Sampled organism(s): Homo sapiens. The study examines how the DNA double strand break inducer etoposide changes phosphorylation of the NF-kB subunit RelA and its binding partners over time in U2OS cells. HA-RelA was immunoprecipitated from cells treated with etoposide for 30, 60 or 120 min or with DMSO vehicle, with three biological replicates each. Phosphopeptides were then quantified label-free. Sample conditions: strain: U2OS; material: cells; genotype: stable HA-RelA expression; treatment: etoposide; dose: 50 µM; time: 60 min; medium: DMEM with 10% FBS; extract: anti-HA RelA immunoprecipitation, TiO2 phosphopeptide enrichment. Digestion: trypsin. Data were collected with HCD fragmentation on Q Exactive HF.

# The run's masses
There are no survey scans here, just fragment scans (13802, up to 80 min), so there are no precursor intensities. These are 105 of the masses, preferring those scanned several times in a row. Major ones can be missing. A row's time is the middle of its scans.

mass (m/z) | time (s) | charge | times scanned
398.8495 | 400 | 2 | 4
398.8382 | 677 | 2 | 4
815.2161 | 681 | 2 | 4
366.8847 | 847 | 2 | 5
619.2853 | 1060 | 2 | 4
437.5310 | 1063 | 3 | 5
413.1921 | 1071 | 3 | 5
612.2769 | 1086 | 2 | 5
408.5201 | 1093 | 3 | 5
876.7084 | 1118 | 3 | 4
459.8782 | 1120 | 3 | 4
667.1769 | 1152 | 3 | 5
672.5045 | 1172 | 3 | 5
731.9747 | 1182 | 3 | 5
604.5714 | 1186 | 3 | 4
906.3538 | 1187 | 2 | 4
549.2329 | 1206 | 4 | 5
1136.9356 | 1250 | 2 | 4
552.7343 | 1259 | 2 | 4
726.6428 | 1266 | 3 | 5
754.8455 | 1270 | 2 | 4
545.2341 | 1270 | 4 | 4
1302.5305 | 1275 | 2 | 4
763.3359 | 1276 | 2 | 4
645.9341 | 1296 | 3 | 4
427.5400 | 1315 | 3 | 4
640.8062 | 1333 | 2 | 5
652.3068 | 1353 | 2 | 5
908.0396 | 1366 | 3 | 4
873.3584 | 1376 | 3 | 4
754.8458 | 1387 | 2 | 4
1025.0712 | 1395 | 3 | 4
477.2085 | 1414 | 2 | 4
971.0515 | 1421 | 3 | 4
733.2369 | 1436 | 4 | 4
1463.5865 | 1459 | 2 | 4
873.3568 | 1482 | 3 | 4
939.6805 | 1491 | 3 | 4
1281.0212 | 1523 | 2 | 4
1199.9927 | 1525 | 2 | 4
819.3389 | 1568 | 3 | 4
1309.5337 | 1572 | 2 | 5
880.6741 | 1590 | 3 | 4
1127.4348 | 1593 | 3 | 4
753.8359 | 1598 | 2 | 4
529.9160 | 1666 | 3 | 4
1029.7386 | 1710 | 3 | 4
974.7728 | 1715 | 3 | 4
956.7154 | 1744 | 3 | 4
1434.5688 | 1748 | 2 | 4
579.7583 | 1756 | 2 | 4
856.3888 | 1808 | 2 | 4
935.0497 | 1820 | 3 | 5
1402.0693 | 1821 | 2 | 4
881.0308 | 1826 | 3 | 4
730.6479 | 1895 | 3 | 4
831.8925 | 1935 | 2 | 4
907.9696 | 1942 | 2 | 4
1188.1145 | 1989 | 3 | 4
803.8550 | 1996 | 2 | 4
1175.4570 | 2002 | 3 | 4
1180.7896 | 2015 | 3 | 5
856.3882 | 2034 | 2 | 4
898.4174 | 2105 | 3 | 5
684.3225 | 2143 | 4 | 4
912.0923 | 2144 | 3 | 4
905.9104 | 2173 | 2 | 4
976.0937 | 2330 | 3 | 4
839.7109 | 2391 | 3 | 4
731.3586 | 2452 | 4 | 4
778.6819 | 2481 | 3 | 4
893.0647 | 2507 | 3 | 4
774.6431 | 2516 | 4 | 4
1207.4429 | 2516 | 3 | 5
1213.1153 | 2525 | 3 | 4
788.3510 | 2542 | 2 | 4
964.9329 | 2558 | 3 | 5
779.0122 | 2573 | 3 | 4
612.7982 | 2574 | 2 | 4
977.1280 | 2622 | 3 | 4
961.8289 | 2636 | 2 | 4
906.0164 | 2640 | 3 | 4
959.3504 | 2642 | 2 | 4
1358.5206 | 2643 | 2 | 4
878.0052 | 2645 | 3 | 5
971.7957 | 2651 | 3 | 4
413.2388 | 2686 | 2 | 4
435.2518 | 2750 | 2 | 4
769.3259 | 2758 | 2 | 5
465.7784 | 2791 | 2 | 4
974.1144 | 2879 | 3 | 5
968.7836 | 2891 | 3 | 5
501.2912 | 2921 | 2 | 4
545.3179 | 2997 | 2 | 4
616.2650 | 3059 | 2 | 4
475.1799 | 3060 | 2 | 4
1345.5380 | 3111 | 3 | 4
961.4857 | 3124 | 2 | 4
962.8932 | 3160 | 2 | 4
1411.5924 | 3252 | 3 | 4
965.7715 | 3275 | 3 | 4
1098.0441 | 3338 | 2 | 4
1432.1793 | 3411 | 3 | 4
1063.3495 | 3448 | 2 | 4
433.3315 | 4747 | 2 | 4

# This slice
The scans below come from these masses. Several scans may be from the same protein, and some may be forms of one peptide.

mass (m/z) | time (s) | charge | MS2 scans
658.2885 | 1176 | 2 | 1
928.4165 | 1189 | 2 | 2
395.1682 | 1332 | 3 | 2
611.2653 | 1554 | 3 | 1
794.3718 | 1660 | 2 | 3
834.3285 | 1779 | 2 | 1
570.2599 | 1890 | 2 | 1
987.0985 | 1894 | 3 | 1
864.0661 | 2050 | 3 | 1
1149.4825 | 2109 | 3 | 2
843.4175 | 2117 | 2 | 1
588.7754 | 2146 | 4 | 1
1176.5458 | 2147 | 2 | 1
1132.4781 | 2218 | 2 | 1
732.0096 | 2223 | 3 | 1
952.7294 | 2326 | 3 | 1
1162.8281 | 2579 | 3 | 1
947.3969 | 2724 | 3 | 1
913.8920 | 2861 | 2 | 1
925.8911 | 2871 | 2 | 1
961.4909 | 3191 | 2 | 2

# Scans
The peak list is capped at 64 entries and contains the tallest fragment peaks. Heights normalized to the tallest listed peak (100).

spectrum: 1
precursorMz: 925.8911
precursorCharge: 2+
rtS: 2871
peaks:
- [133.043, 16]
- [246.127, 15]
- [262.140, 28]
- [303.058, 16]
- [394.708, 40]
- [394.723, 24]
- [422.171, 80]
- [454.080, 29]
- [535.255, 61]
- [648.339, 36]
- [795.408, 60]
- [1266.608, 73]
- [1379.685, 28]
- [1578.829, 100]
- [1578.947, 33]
ID: S(ph)GSC(cam)LGGDEIFLLC(cam)DK
Posterior probability: 50%
Other contenders: SGS(ph)C(cam)LGGDEIFLLC(cam)DK [40%]
The doubt is over which residue is modified.
Source protein: Transcription factor p65 (RELA, Q04206)
Annotation under the best match:
m/z 133.04: immonium C(cam)
m/z 262.14: y2
m/z 422.17: y3
m/z 454.08: b4-H2O
m/z 535.26: y4
m/z 648.34: y5
m/z 795.41: y6
m/z 1266.61: y11
m/z 1379.69: y12

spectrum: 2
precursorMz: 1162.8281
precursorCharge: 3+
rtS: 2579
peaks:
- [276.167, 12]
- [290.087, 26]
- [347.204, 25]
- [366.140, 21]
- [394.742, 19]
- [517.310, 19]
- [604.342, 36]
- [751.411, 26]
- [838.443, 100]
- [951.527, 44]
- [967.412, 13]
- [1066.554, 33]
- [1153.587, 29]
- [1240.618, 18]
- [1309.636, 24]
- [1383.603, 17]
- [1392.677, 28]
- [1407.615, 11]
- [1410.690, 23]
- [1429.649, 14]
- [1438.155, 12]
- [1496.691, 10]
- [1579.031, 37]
ID: SLTDPSQESHTEAIS(ph)DAETS(ph)SSDISFSGIATR
Posterior probability: 75%
Other contenders: SLTDPSQESHTEAIS(ph)DAETSS(ph)SDISFSGIATR [10%]; another sequence or form [15%]
The doubt is over which residue is modified.
Source protein: Deoxynucleotidyltransferase terminal-interacting protein 2 (DNTTIP2, Q5QJE6), if the peptide is right
Annotation under the best match:
m/z 276.17: y2
m/z 347.20: y3
m/z 517.31: y5
m/z 604.34: y6
m/z 751.41: y7
m/z 838.44: y8
m/z 951.53: y9
m/z 1066.55: y10
m/z 1153.59: y11
m/z 1240.62: y12
m/z 1309.64: y13-H3PO4
m/z 1383.60: b13
m/z 1407.62: y13
m/z 1410.69: y14-H3PO4
m/z 1496.69: b14

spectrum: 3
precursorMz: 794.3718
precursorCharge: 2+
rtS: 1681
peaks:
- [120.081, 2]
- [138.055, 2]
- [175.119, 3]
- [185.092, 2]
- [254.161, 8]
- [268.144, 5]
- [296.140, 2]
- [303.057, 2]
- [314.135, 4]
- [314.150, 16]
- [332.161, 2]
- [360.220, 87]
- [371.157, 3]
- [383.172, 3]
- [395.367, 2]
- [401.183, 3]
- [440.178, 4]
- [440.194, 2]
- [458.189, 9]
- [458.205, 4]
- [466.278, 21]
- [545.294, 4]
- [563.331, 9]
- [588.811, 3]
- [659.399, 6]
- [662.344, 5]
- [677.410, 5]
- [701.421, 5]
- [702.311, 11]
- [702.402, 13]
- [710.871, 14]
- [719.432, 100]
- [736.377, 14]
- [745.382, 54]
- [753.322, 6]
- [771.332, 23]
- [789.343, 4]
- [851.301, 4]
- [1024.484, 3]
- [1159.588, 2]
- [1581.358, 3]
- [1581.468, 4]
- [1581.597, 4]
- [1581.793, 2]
ID: S(ph)PFSGPTDPRPPPR
Posterior probability: 99%
Source protein: Transcription factor p65 (RELA, Q04206)
Annotation:
m/z 120.08: immonium F
m/z 175.12: y1
m/z 254.16: y2-H2O
m/z 314.14: internal PTD
m/z 314.15: b3-H3PO4
m/z 332.16: internal PFS
m/z 371.16: internal GPTD
m/z 401.18: b4-H3PO4
m/z 458.21: b5-H3PO4
m/z 466.28: y4
m/z 545.29: y10^2
m/z 588.81: y11^2
m/z 662.34: y12^2
m/z 702.40: y6-NH3
m/z 710.87: y13^2
m/z 719.43: y6
m/z 745.38: prec-H3PO4^2
m/z 771.33: b8-H3PO4
m/z 851.30: b8-H2O
m/z 1024.48: b10-H3PO4
m/z 1159.59: y11-NH3

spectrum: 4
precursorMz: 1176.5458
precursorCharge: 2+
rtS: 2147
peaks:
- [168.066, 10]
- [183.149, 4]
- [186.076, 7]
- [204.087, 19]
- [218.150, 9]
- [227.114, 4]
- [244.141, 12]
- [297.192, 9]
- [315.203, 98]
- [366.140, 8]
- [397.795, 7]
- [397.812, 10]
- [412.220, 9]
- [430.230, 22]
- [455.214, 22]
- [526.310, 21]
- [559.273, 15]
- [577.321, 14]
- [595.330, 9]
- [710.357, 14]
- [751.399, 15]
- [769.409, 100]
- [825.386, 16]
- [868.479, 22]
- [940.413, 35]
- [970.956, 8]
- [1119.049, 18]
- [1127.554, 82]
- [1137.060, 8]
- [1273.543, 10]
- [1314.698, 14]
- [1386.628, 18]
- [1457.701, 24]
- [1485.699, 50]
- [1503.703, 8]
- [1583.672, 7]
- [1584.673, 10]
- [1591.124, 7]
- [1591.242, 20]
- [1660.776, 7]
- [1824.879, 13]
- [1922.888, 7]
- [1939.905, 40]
ID: SRGPKS(ph)DDDGFEIVPIEDPAK
Posterior probability: 99%
Source protein: pre-rRNA 2'-O-ribose RNA methyltransferase FTSJ3 (FTSJ3, Q8IY81)
Annotation:
m/z 218.15: y2
m/z 227.11: b2-NH3
m/z 244.14: b2
m/z 297.19: y3-H2O
m/z 315.20: y3
m/z 412.22: y4-H2O
m/z 430.23: y4
m/z 455.21: internal PIED
m/z 526.31: b5
m/z 559.27: y5
m/z 595.33: b6-H3PO4
m/z 710.36: b7-H3PO4
m/z 751.40: y7-H2O
m/z 769.41: y7
m/z 825.39: b8-H3PO4
m/z 868.48: y8
m/z 940.41: b9-H3PO4
m/z 1127.55: prec-H3PO4^2
m/z 1273.54: b12-H3PO4
m/z 1314.70: y12
m/z 1386.63: b13-H3PO4
m/z 1485.70: b14-H3PO4
m/z 1583.67: b14
m/z 1584.67: b14 iso1
m/z 1824.88: b17-H3PO4
m/z 1939.91: b18-H3PO4

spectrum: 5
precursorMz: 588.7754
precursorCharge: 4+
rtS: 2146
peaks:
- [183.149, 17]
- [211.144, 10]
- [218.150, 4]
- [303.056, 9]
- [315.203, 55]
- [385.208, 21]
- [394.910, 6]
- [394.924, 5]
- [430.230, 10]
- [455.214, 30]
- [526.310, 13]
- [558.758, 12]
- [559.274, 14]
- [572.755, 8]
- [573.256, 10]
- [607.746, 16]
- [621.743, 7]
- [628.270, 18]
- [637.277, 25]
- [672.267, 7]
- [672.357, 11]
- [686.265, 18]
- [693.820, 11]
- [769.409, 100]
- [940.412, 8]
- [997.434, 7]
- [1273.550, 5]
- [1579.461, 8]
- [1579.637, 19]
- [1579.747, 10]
The same neutral mass as scan 4, at another charge and at about the same time. Shared peaks include that scan's b5, y2, y3, y4, y5 and y7.
ID: SRGPKS(ph)DDDGFEIVPIEDPAK
Posterior probability: 90%
Other contenders: S(ph)RGPKSDDDGFEIVPIEDPAK [5%]
The doubt is over which residue is modified.
Source protein: pre-rRNA 2'-O-ribose RNA methyltransferase FTSJ3 (FTSJ3, Q8IY81)
Annotation under the best match:
m/z 183.15: internal PI-CO
m/z 211.14: internal PI
m/z 218.15: y2
m/z 315.20: y3
m/z 385.21: y7^2
m/z 430.23: y4
m/z 455.21: internal PIED
m/z 526.31: b5
m/z 559.27: y5
m/z 572.76: b11-H3PO4^2
m/z 573.26: b11-H3PO4^2 iso1
m/z 621.74: b11^2
m/z 637.28: b12-H3PO4^2
m/z 672.36: y6
m/z 686.27: b12^2
m/z 693.82: b13-H3PO4^2
m/z 769.41: y7
m/z 940.41: b9-H3PO4
m/z 997.43: b10-H3PO4
m/z 1273.55: b12-H3PO4

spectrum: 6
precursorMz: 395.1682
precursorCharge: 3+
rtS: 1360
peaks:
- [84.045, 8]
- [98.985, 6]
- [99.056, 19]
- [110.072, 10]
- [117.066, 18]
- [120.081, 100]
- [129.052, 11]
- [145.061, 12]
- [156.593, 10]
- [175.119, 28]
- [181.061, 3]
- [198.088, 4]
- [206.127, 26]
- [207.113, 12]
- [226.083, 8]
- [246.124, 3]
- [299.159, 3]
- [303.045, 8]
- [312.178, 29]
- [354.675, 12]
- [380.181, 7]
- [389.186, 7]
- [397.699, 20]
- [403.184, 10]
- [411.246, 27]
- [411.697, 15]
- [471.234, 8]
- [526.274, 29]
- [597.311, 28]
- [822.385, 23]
ID: GSFS(ph)QADVHR
Posterior probability: 99%
Source protein: Transcription factor p65 (RELA, Q04206)
Annotation:
m/z 84.05: immonium Q-NH3
m/z 110.07: immonium H
m/z 117.07: a2
m/z 120.08: immonium F
m/z 145.06: b2
m/z 156.59: y2^2
m/z 175.12: y1
m/z 206.13: y3^2
m/z 299.16: y5^2
m/z 312.18: y2
m/z 354.68: y6-NH3^2
m/z 397.70: y7-H3PO4^2
m/z 411.25: y3
m/z 471.23: y8-H3PO4^2
m/z 526.27: y4
m/z 597.31: y5

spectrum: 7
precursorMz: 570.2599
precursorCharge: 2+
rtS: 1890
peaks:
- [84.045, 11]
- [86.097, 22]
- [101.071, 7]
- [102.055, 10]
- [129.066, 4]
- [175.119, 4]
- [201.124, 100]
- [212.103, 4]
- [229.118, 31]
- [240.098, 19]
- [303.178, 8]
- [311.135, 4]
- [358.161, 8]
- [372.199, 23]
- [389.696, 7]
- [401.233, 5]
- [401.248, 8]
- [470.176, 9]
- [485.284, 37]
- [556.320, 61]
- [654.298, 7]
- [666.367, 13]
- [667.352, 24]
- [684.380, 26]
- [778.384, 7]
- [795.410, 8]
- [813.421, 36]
ID: DLEQAIS(ph)QR
Posterior probability: 99%
Source protein: Transcription factor p65 (RELA, Q04206)
Annotation:
m/z 84.05: immonium E-H2O
m/z 86.10: immonium L/I
m/z 101.07: immonium Q
m/z 102.06: immonium E
m/z 175.12: y1
m/z 201.12: a2
m/z 229.12: b2
m/z 303.18: y2
m/z 358.16: b3
m/z 372.20: y3-H3PO4
m/z 470.18: y3
m/z 485.28: y4-H3PO4
m/z 556.32: y5-H3PO4
m/z 654.30: y5
m/z 684.38: y6-H3PO4
m/z 813.42: y7-H3PO4

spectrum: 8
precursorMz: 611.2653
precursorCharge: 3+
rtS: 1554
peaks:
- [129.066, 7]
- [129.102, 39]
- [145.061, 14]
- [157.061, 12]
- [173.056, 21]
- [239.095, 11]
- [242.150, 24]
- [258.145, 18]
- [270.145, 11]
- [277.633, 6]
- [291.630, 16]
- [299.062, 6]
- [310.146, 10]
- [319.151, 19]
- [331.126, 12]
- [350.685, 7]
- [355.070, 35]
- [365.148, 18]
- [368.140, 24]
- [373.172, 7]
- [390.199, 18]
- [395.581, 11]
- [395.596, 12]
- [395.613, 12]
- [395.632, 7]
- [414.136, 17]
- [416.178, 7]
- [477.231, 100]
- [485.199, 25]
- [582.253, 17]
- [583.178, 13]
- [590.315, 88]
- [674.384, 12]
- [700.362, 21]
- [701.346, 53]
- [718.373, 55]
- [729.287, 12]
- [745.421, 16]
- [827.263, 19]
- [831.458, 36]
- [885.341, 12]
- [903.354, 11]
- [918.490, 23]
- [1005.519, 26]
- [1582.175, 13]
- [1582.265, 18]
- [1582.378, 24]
ID: DGDKS(ph)PM(ox)SSLQISNEK
Posterior probability: 99%
Source protein: Death domain-associated protein 6 (DAXX, Q9UER7)
Annotation:
m/z 129.10: y1-H2O
m/z 145.06: a2
m/z 173.06: b2
m/z 242.15: internal LQ
m/z 258.15: y2-H2O
m/z 291.63: b6-H3PO4^2
m/z 331.13: internal SNE
m/z 350.69: y6-H2O^2
m/z 365.15: b7-H3PO4^2
m/z 373.17: y3-NH3
m/z 390.20: y3
m/z 414.14: b7^2
m/z 416.18: b4
m/z 477.23: y4
m/z 485.20: b5-H3PO4
m/z 582.25: b6-H3PO4
m/z 583.18: b5
m/z 590.32: y5
m/z 700.36: y6-H2O
m/z 701.35: y6-NH3
m/z 718.37: y6
m/z 729.29: b7-H3PO4
m/z 827.26: b7
m/z 831.46: y7
m/z 903.35: b9-H3PO4
m/z 918.49: y8
m/z 1005.52: y9

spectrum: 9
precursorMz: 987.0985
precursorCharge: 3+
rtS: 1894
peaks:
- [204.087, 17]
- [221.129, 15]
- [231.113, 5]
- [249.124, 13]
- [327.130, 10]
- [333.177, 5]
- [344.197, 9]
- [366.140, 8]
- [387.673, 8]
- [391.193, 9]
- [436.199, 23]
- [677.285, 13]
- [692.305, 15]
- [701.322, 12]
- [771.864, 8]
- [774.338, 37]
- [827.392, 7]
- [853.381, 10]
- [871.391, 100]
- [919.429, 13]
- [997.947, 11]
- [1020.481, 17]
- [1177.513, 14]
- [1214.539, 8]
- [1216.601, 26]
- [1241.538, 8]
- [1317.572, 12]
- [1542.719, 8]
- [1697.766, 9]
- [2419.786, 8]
ID: FTIDSDAVSASS(ph)PEKESQQPPGGGDTDR with an M+1 precursor
Posterior probability: 55%
Other contenders: FTIDSDAVS(ph)ASSPEKESQQPPGGGDTDR with an M+1 precursor [15%]; FTIDSDAVSAS(ph)SPEKESQQPPGGGDTDR with an M+1 precursor [10%]; FTIDS(ph)DAVSASSPEKESQQPPGGGDTDR with an M+1 precursor [10%]
The doubt is over which residue is modified.
Source protein: Rho guanine nucleotide exchange factor TIAM1 (TIAM1, Q13009)
Annotation under the best match:
m/z 221.13: a2
m/z 231.11: b2-H2O
m/z 249.12: b2
m/z 344.20: b3-H2O
m/z 387.67: y8^2
m/z 391.19: y3
m/z 436.20: y9^2
m/z 677.29: y7
m/z 774.34: y8
m/z 853.38: y9-H2O
m/z 871.39: y9
m/z 1214.54: y12
m/z 1697.77: y16

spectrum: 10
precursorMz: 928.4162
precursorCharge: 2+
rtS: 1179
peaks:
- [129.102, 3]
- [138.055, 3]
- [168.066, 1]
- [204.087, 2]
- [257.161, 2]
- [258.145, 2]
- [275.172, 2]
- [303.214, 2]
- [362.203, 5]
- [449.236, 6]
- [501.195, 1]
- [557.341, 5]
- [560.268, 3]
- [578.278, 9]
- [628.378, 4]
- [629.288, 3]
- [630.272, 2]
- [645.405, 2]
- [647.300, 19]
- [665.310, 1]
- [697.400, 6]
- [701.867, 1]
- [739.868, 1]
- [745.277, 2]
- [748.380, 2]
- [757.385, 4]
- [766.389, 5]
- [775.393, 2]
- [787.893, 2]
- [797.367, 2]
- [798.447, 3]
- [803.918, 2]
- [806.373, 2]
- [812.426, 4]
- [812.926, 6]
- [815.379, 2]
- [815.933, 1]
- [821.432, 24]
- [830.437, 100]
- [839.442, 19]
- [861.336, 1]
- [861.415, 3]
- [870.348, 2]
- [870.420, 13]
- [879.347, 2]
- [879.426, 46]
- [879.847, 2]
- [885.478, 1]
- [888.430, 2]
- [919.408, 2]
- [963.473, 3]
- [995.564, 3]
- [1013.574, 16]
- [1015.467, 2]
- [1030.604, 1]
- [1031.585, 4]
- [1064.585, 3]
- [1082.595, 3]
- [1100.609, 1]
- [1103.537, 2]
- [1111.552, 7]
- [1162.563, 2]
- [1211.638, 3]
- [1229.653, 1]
ID: LSSLRAS(ph)TSKS(ph)ESSQK
Posterior probability: 70%
Other contenders: LSSLRAS(ph)TSKSES(ph)SQK [20%]
The doubt is over which residue is modified.
Source protein: Small ribosomal subunit protein eS6 (RPS6, P62753)
Annotation under the best match:
m/z 129.10: y1-H2O
m/z 257.16: y2-H2O
m/z 258.15: y2-NH3
m/z 275.17: y2
m/z 362.20: y3
m/z 449.24: y4
m/z 557.34: b5
m/z 560.27: y5-H2O
m/z 578.28: y5
m/z 628.38: b6
m/z 647.30: y6-H3PO4
m/z 697.40: b7-H3PO4
m/z 745.28: y6
m/z 775.39: y7-H3PO4
m/z 798.45: b8-H3PO4
m/z 806.37: b15-H3PO4^2
m/z 879.43: prec-H3PO4^2
m/z 885.48: b9-H3PO4
m/z 919.41: prec-H2O^2
m/z 963.47: y9-H3PO4
m/z 1013.57: b10-H3PO4
m/z 1111.55: b10

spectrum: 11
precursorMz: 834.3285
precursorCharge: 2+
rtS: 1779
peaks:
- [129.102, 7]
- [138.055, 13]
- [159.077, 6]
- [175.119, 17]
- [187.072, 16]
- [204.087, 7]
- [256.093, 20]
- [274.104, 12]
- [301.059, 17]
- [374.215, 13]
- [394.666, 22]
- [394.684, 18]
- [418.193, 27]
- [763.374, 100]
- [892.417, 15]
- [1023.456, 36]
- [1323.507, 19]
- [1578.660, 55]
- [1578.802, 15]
ID: GESAGY(ph)MEPYEAQR
Posterior probability: 98%
Source protein: SH2 domain-containing adapter protein B (SHB, Q15464)
Annotation:
m/z 159.08: a2
m/z 175.12: y1
m/z 187.07: b2
m/z 256.09: b3-H2O
m/z 274.10: b3
m/z 301.06: internal GY(ph)
m/z 374.22: y3
m/z 763.37: y6
m/z 892.42: y7
m/z 1023.46: y8
m/z 1323.51: y10

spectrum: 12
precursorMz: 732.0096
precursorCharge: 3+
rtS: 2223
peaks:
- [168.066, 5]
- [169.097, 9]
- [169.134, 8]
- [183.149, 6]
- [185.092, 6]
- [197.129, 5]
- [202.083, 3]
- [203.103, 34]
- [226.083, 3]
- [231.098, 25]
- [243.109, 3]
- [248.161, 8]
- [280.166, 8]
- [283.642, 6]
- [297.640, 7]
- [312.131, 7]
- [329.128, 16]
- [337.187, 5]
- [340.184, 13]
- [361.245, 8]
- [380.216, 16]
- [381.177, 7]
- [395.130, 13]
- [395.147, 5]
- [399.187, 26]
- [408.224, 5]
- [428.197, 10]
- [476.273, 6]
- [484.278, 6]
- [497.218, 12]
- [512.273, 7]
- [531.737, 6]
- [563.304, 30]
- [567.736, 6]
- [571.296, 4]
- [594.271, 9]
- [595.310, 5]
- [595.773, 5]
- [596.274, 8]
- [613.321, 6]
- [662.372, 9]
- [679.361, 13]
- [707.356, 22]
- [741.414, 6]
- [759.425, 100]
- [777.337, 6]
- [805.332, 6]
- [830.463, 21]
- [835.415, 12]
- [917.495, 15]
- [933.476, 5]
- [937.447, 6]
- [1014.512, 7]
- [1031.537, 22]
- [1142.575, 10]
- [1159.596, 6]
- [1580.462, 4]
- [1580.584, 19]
ID: TEPAC(cam)VS(ph)PIQNSAPVSDLTK
Posterior probability: 99%
Source protein: Zinc finger protein basonuclin-2 (BNC2, Q6ZN30)
Annotation:
m/z 169.10: internal PA
m/z 169.13: internal PV-CO
m/z 197.13: internal PV
m/z 202.08: internal NS
m/z 203.10: a2
m/z 231.10: b2
m/z 243.11: internal QN
m/z 248.16: y2
m/z 329.13: internal PAC(cam)
m/z 361.25: y3
m/z 380.22: y7^2
m/z 381.18: b4-H2O
m/z 399.19: b4
m/z 428.20: internal PAC(cam)V
m/z 476.27: y4
m/z 512.27: internal PVSDL
m/z 563.30: y5
m/z 571.30: y11-H2O^2
m/z 613.32: internal PVSDLT
m/z 662.37: y6
m/z 741.41: y7-H2O
m/z 759.43: y7
m/z 830.46: y8
m/z 917.50: y9
m/z 933.48: y18-H3PO4^2
m/z 937.45: b9-H3PO4
m/z 1014.51: y10-NH3
m/z 1031.54: y10
m/z 1142.58: y11-NH3
m/z 1159.60: y11

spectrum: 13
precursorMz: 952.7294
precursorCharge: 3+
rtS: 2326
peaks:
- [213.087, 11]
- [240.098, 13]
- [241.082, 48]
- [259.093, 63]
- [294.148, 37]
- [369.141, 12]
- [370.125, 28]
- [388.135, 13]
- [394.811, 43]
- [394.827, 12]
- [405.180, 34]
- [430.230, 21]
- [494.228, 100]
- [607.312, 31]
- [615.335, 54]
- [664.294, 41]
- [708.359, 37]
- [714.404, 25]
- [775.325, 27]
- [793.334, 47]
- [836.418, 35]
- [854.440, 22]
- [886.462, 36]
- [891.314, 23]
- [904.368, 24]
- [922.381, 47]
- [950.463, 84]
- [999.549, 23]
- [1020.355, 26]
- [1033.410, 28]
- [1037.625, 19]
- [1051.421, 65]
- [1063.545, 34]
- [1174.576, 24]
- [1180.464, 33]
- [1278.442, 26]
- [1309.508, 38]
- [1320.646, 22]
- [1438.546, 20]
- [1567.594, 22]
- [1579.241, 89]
ID: (pyro)-QPS(ph)KEEEEEEEEEQLNQTLAEM(ox)K
Posterior probability: 99%
Source protein: pre-rRNA 2'-O-ribose RNA methyltransferase FTSJ3 (FTSJ3, Q8IY81)
Annotation:
m/z 241.08: internal EE-H2O
m/z 259.09: internal EE
m/z 294.15: y2
m/z 370.13: internal EEE-H2O
m/z 388.14: internal EEE
m/z 405.18: y3-H2O
m/z 430.23: y4-CH4SO
m/z 494.23: y4
m/z 607.31: y5
m/z 664.29: b6-H3PO4
m/z 708.36: y6
m/z 793.33: b7-H3PO4
m/z 836.42: y7
m/z 886.46: y8-CH4SO
m/z 891.31: b7
m/z 922.38: b8-H3PO4
m/z 950.46: y8
m/z 999.55: y9-CH4SO
m/z 1020.36: b8
m/z 1051.42: b9-H3PO4
m/z 1063.55: y9
m/z 1174.58: y10-NH3
m/z 1180.46: b10-H3PO4
m/z 1278.44: b10
m/z 1309.51: b11-H3PO4
m/z 1320.65: y11
m/z 1438.55: b12-H3PO4
m/z 1567.59: b13-H3PO4

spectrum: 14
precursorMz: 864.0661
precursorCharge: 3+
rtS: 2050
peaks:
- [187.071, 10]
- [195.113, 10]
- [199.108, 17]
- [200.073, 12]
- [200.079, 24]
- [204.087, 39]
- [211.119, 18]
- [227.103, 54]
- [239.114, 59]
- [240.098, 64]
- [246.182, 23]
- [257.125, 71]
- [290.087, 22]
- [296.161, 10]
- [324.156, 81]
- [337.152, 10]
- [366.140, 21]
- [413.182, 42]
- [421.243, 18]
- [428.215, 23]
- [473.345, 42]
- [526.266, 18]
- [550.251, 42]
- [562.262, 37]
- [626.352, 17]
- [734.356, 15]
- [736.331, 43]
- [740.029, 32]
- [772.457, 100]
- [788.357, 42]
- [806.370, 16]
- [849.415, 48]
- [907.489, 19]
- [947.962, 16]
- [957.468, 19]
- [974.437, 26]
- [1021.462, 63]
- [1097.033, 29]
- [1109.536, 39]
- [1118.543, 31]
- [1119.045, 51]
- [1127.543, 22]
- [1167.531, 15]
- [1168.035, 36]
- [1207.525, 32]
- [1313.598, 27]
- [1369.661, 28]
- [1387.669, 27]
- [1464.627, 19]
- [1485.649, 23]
ID: QQPPEPEWIGDGESTS(ph)PSDKVVK
Posterior probability: 85%
Other contenders: another sequence or form [15%]
Source protein: ATP-binding cassette sub-family F member 1 (ABCF1, Q8NE71)
Annotation:
m/z 187.07: internal GE
m/z 195.11: internal PP
m/z 199.11: internal PE-CO
m/z 227.10: internal PE
m/z 239.11: b2-H2O
m/z 240.10: b2-NH3
m/z 246.18: y2
m/z 257.13: b2
m/z 324.16: internal PPE
m/z 337.15: b3-NH3
m/z 413.18: internal PEW
m/z 421.24: y8-H3PO4^2
m/z 428.22: internal PSDK
m/z 473.35: y4
m/z 526.27: internal PEWI
m/z 550.25: internal PPEPE
m/z 562.26: b5-H2O
m/z 626.35: internal PSDKVV
m/z 736.33: internal PPEPEW
m/z 772.46: y7
m/z 788.36: b7-H2O
m/z 806.37: b7
m/z 974.44: b8-H2O
m/z 1118.54: y21-H3PO4^2
m/z 1119.05: y21-H3PO4^2 iso1
m/z 1127.54: y10
m/z 1167.53: y21^2
m/z 1168.04: y21^2 iso1
m/z 1313.60: y12
m/z 1387.67: y14-H3PO4
m/z 1485.65: y14

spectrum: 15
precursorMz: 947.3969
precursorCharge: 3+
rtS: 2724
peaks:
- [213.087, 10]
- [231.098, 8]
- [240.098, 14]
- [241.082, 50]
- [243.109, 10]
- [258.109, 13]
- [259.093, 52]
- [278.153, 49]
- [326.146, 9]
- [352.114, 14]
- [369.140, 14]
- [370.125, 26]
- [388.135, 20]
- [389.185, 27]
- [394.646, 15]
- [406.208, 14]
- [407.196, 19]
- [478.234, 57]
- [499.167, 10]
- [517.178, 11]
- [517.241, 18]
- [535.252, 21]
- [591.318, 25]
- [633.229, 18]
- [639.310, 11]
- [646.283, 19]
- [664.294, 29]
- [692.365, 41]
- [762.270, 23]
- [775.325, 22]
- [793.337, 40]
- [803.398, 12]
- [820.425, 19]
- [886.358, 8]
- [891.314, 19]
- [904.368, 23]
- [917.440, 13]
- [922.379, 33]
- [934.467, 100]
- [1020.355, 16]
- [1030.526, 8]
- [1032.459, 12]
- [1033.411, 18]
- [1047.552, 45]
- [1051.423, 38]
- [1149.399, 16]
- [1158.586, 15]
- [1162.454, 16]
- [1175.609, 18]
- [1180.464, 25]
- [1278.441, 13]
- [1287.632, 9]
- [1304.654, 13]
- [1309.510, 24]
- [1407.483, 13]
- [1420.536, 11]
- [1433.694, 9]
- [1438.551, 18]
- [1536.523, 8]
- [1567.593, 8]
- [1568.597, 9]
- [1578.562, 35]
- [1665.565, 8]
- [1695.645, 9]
Compared with scan 13, this peptide measures about 16.00 Da lighter. Shared peaks include scan 13's b7, b8 and b10. Moved by the same mass: scan 13's y2 to 278.15, y4 to 478.23, y5 to 591.32, y6 to 692.37, y7 to 820.43.
ID: (pyro)-QPS(ph)KEEEEEEEEEQLNQTLAEMK
Posterior probability: 99%
Source protein: pre-rRNA 2'-O-ribose RNA methyltransferase FTSJ3 (FTSJ3, Q8IY81)
Annotation:
m/z 231.10: internal EE-CO
m/z 240.10: internal EQ-H2O
m/z 241.08: internal EE-H2O
m/z 243.11: internal NQ
m/z 258.11: internal EQ
m/z 259.09: internal EE
m/z 278.15: y2
m/z 370.13: internal EEE-H2O
m/z 388.14: internal EEE
m/z 389.19: y3-H2O
m/z 406.21: b4-H3PO4
m/z 407.20: y3
m/z 478.23: y4
m/z 517.18: internal EEEE
m/z 535.25: b5-H3PO4
m/z 591.32: y5
m/z 633.23: b5
m/z 664.29: b6-H3PO4
m/z 692.37: y6
m/z 762.27: b6
m/z 793.34: b7-H3PO4
m/z 803.40: y7-NH3
m/z 820.43: y7
m/z 891.31: b7
m/z 917.44: y8-NH3
m/z 922.38: b8-H3PO4
m/z 934.47: y8
m/z 1020.36: b8
m/z 1030.53: y9-NH3
m/z 1047.55: y9
m/z 1051.42: b9-H3PO4
m/z 1149.40: b9
m/z 1158.59: y10-NH3
m/z 1175.61: y10
m/z 1180.46: b10-H3PO4
m/z 1278.44: b10
m/z 1287.63: y11-NH3
m/z 1304.65: y11
m/z 1309.51: b11-H3PO4
m/z 1407.48: b11
m/z 1433.69: y12
m/z 1438.55: b12-H3PO4
m/z 1536.52: b12
m/z 1567.59: b13-H3PO4
m/z 1568.60: b13-H3PO4 iso1
m/z 1665.57: b13
m/z 1695.65: b14-H3PO4

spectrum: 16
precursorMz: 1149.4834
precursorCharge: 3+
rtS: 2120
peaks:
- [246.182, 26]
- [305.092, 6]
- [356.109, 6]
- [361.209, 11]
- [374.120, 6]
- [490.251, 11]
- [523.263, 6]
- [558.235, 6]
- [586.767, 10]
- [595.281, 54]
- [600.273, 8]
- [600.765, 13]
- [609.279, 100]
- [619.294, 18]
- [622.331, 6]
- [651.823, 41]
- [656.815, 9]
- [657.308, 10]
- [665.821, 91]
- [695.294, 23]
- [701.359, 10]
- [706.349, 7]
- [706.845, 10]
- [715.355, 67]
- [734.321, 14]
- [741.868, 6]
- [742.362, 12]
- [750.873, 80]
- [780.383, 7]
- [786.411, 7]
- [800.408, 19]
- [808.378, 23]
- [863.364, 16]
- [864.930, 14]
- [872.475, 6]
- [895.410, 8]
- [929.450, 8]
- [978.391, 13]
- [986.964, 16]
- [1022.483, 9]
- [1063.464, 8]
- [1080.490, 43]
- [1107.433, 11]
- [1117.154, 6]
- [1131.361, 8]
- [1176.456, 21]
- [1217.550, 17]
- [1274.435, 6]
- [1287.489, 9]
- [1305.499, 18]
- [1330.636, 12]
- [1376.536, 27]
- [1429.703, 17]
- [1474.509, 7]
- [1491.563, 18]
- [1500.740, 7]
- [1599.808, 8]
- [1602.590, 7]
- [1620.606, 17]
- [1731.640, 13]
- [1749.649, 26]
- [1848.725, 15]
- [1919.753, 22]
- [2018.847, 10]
ID: no confident match

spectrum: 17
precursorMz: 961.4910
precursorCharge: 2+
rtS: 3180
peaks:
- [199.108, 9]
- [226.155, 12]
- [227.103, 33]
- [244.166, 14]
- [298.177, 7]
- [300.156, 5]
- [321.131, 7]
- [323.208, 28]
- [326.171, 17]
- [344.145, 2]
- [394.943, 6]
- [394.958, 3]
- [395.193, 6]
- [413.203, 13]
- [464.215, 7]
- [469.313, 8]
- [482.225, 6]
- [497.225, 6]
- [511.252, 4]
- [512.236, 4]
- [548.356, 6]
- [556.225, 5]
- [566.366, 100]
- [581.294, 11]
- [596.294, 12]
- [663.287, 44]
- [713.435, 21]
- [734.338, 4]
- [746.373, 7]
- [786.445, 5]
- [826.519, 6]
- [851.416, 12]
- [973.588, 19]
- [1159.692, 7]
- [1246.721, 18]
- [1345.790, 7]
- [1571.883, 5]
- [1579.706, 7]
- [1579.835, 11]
ID: not identified

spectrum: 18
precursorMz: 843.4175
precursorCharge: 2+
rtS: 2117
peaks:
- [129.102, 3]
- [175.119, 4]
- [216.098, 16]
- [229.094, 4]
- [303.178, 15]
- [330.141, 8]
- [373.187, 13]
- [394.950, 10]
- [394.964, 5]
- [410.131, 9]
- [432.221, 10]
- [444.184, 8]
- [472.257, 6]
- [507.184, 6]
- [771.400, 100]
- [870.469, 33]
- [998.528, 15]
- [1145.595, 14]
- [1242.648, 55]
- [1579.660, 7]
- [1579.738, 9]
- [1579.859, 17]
ID: TNNNPFQVPIEEQR
Posterior probability: 99%
Source protein: Transcription factor p65 (RELA, Q04206)
Annotation:
m/z 175.12: y1
m/z 216.10: b2
m/z 229.09: internal NN
m/z 303.18: y2
m/z 330.14: b3
m/z 373.19: internal PFQ
m/z 432.22: y3
m/z 444.18: b4
m/z 472.26: internal PFQV
m/z 771.40: y6
m/z 870.47: y7
m/z 998.53: y8
m/z 1145.60: y9
m/z 1242.65: y10

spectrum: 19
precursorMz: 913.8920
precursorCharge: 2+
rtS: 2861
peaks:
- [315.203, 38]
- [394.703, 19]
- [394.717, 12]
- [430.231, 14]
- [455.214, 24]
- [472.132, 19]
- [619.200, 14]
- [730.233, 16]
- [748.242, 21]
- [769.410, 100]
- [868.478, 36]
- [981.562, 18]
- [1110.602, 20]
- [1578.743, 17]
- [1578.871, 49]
Against scan 5, the neutral mass is about 525.30 Da lighter. The peaks in common include scan 5's y3, y4 and y7.
ID: S(ph)DDDGFEIVPIEDPAK
Posterior probability: 90%
Source protein: pre-rRNA 2'-O-ribose RNA methyltransferase FTSJ3 (FTSJ3, Q8IY81)
Annotation:
m/z 315.20: y3
m/z 430.23: y4
m/z 455.21: internal PIED
m/z 472.13: b5-H3PO4
m/z 619.20: b6-H3PO4
m/z 748.24: b7-H3PO4
m/z 769.41: y7
m/z 868.48: y8
m/z 981.56: y9
m/z 1110.60: y10

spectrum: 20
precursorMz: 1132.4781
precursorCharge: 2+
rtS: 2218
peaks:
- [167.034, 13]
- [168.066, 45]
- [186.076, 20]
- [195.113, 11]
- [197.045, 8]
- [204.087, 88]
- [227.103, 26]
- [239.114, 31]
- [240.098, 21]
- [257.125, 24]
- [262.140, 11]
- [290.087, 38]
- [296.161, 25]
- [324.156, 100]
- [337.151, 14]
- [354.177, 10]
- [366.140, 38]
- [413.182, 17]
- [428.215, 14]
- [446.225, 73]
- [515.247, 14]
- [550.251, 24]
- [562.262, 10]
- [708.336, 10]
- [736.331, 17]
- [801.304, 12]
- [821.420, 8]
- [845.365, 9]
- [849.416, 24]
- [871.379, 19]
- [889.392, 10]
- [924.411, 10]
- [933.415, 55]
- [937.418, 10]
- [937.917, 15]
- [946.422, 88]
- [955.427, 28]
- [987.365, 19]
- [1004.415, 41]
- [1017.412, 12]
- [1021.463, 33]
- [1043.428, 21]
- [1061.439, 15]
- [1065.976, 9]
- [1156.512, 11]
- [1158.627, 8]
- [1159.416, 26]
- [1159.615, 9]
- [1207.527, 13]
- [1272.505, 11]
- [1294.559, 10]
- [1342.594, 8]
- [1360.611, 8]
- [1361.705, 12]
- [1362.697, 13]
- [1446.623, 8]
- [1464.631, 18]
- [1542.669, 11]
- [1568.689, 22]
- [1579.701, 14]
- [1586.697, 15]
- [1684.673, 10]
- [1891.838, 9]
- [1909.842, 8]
Compared with scan 14, the neutral mass is about 326.23 Da lighter. Shared peaks include scan 14's b2. Shifted by that mass, divided by the ion's charge: that scan's y7 to 446.23 (y4 here), y10 to 801.30 (y7 here), y12 to 987.37 (y9 here), y14 to 1159.42 (y11 here), y21^2 to 1004.42 (y18^2 here).
ID: QQPPEPEWIGDGESTS(ph)PSDK
Posterior probability: 95%
Source protein: ATP-binding cassette sub-family F member 1 (ABCF1, Q8NE71)
Annotation:
m/z 239.11: b2-H2O
m/z 240.10: b2-NH3
m/z 257.13: b2
m/z 262.14: y2
m/z 324.16: internal PPE
m/z 337.15: b3-NH3
m/z 354.18: b3
m/z 413.18: internal PEW
m/z 428.22: y4-H2O
m/z 446.23: y4
m/z 515.25: y5-H3PO4
m/z 550.25: internal PPEPE
m/z 562.26: b5-H2O
m/z 736.33: internal PPEPEW
m/z 801.30: y7
m/z 889.39: y9-H3PO4
m/z 955.43: y18-H3PO4^2
m/z 987.37: y9
m/z 1004.42: y18^2
m/z 1061.44: y11-H3PO4
m/z 1159.42: y11
m/z 1272.51: y12
m/z 1360.61: y13-H3PO4
m/z 1446.62: b13-NH3
m/z 1586.70: y15-H3PO4
m/z 1684.67: y15
m/z 1909.84: y18-H3PO4

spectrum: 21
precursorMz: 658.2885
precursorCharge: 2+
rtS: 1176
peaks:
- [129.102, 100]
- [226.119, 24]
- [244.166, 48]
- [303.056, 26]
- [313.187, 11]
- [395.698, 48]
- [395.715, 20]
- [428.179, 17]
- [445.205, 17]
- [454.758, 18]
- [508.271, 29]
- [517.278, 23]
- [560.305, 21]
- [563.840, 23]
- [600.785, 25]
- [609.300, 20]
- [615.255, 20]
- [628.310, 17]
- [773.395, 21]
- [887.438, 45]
ID: SDKNQQGFS(ph)PK
Posterior probability: 99%
Source protein: Kinesin-like protein KIF15 (KIF15, Q9NS87)
Annotation:
m/z 129.10: y1-H2O
m/z 244.17: y2
m/z 313.19: y3-H3PO4
m/z 428.18: b4-NH3
m/z 445.21: b4
m/z 508.27: y9-H3PO4^2
m/z 517.28: y5-H3PO4
m/z 609.30: prec-H3PO4^2
m/z 615.26: y5
m/z 773.40: y7-H3PO4
m/z 887.44: y8-H3PO4

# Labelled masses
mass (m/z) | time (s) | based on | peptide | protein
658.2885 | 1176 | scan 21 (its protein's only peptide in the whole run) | SDKNQQGFS(ph)PK | KIF15 (rests on one peptide)
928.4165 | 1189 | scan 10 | LSSLRAS(ph)TSKS(ph)ESSQK (site uncertain) | RPS6
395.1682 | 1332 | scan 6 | GSFS(ph)QADVHR | RELA
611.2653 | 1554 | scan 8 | DGDKS(ph)PM(ox)SSLQISNEK | DAXX
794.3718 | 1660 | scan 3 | S(ph)PFSGPTDPRPPPR | RELA
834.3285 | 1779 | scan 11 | GESAGY(ph)MEPYEAQR | SHB
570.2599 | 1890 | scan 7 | DLEQAIS(ph)QR | RELA
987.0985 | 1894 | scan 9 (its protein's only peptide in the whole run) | FTIDSDAVSASS(ph)PEKESQQPPGGGDTDR with an M+1 precursor (site uncertain) | TIAM1 (rests on one peptide)
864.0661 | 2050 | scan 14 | QQPPEPEWIGDGESTS(ph)PSDKVVK | ABCF1
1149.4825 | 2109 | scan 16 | unknown | -
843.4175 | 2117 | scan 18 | TNNNPFQVPIEEQR | RELA
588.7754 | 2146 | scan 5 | SRGPKS(ph)DDDGFEIVPIEDPAK (site uncertain) | FTSJ3
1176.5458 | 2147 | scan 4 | SRGPKS(ph)DDDGFEIVPIEDPAK | FTSJ3
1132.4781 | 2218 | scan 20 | QQPPEPEWIGDGESTS(ph)PSDK | ABCF1
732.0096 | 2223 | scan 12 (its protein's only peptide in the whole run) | TEPAC(cam)VS(ph)PIQNSAPVSDLTK | BNC2 (rests on one peptide)
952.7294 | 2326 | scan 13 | (pyro)-QPS(ph)KEEEEEEEEEQLNQTLAEM(ox)K | FTSJ3
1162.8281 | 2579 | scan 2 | SLTDPSQESHTEAIS(ph)DAETS(ph)SSDISFSGIATR (uncertain) | DNTTIP2, if the peptide is right
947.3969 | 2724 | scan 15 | (pyro)-QPS(ph)KEEEEEEEEEQLNQTLAEMK | FTSJ3
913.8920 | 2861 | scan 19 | S(ph)DDDGFEIVPIEDPAK | FTSJ3
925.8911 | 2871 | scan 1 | S(ph)GSC(cam)LGGDEIFLLC(cam)DK (site uncertain) | RELA
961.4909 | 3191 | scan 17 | unknown | -

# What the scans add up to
- Scans 1, 3, 6, 7 and 18: 5 peptides of Transcription factor p65 (RELA, Q04206). These scans cover residues 125-133, 136-149, 203-218, 237-246 and 316-329 of its 551 residues.
- Scans 4, 5, 13, 15 and 19: 3 peptides of pre-rRNA 2'-O-ribose RNA methyltransferase FTSJ3 (FTSJ3, Q8IY81). These scans cover residues 354-376 and 639-659 of its 847 residues.
- Scans 14 and 20: 2 peptides of ATP-binding cassette sub-family F member 1 (ABCF1, Q8NE71). These scans cover residues 7-29 of its 845 residues.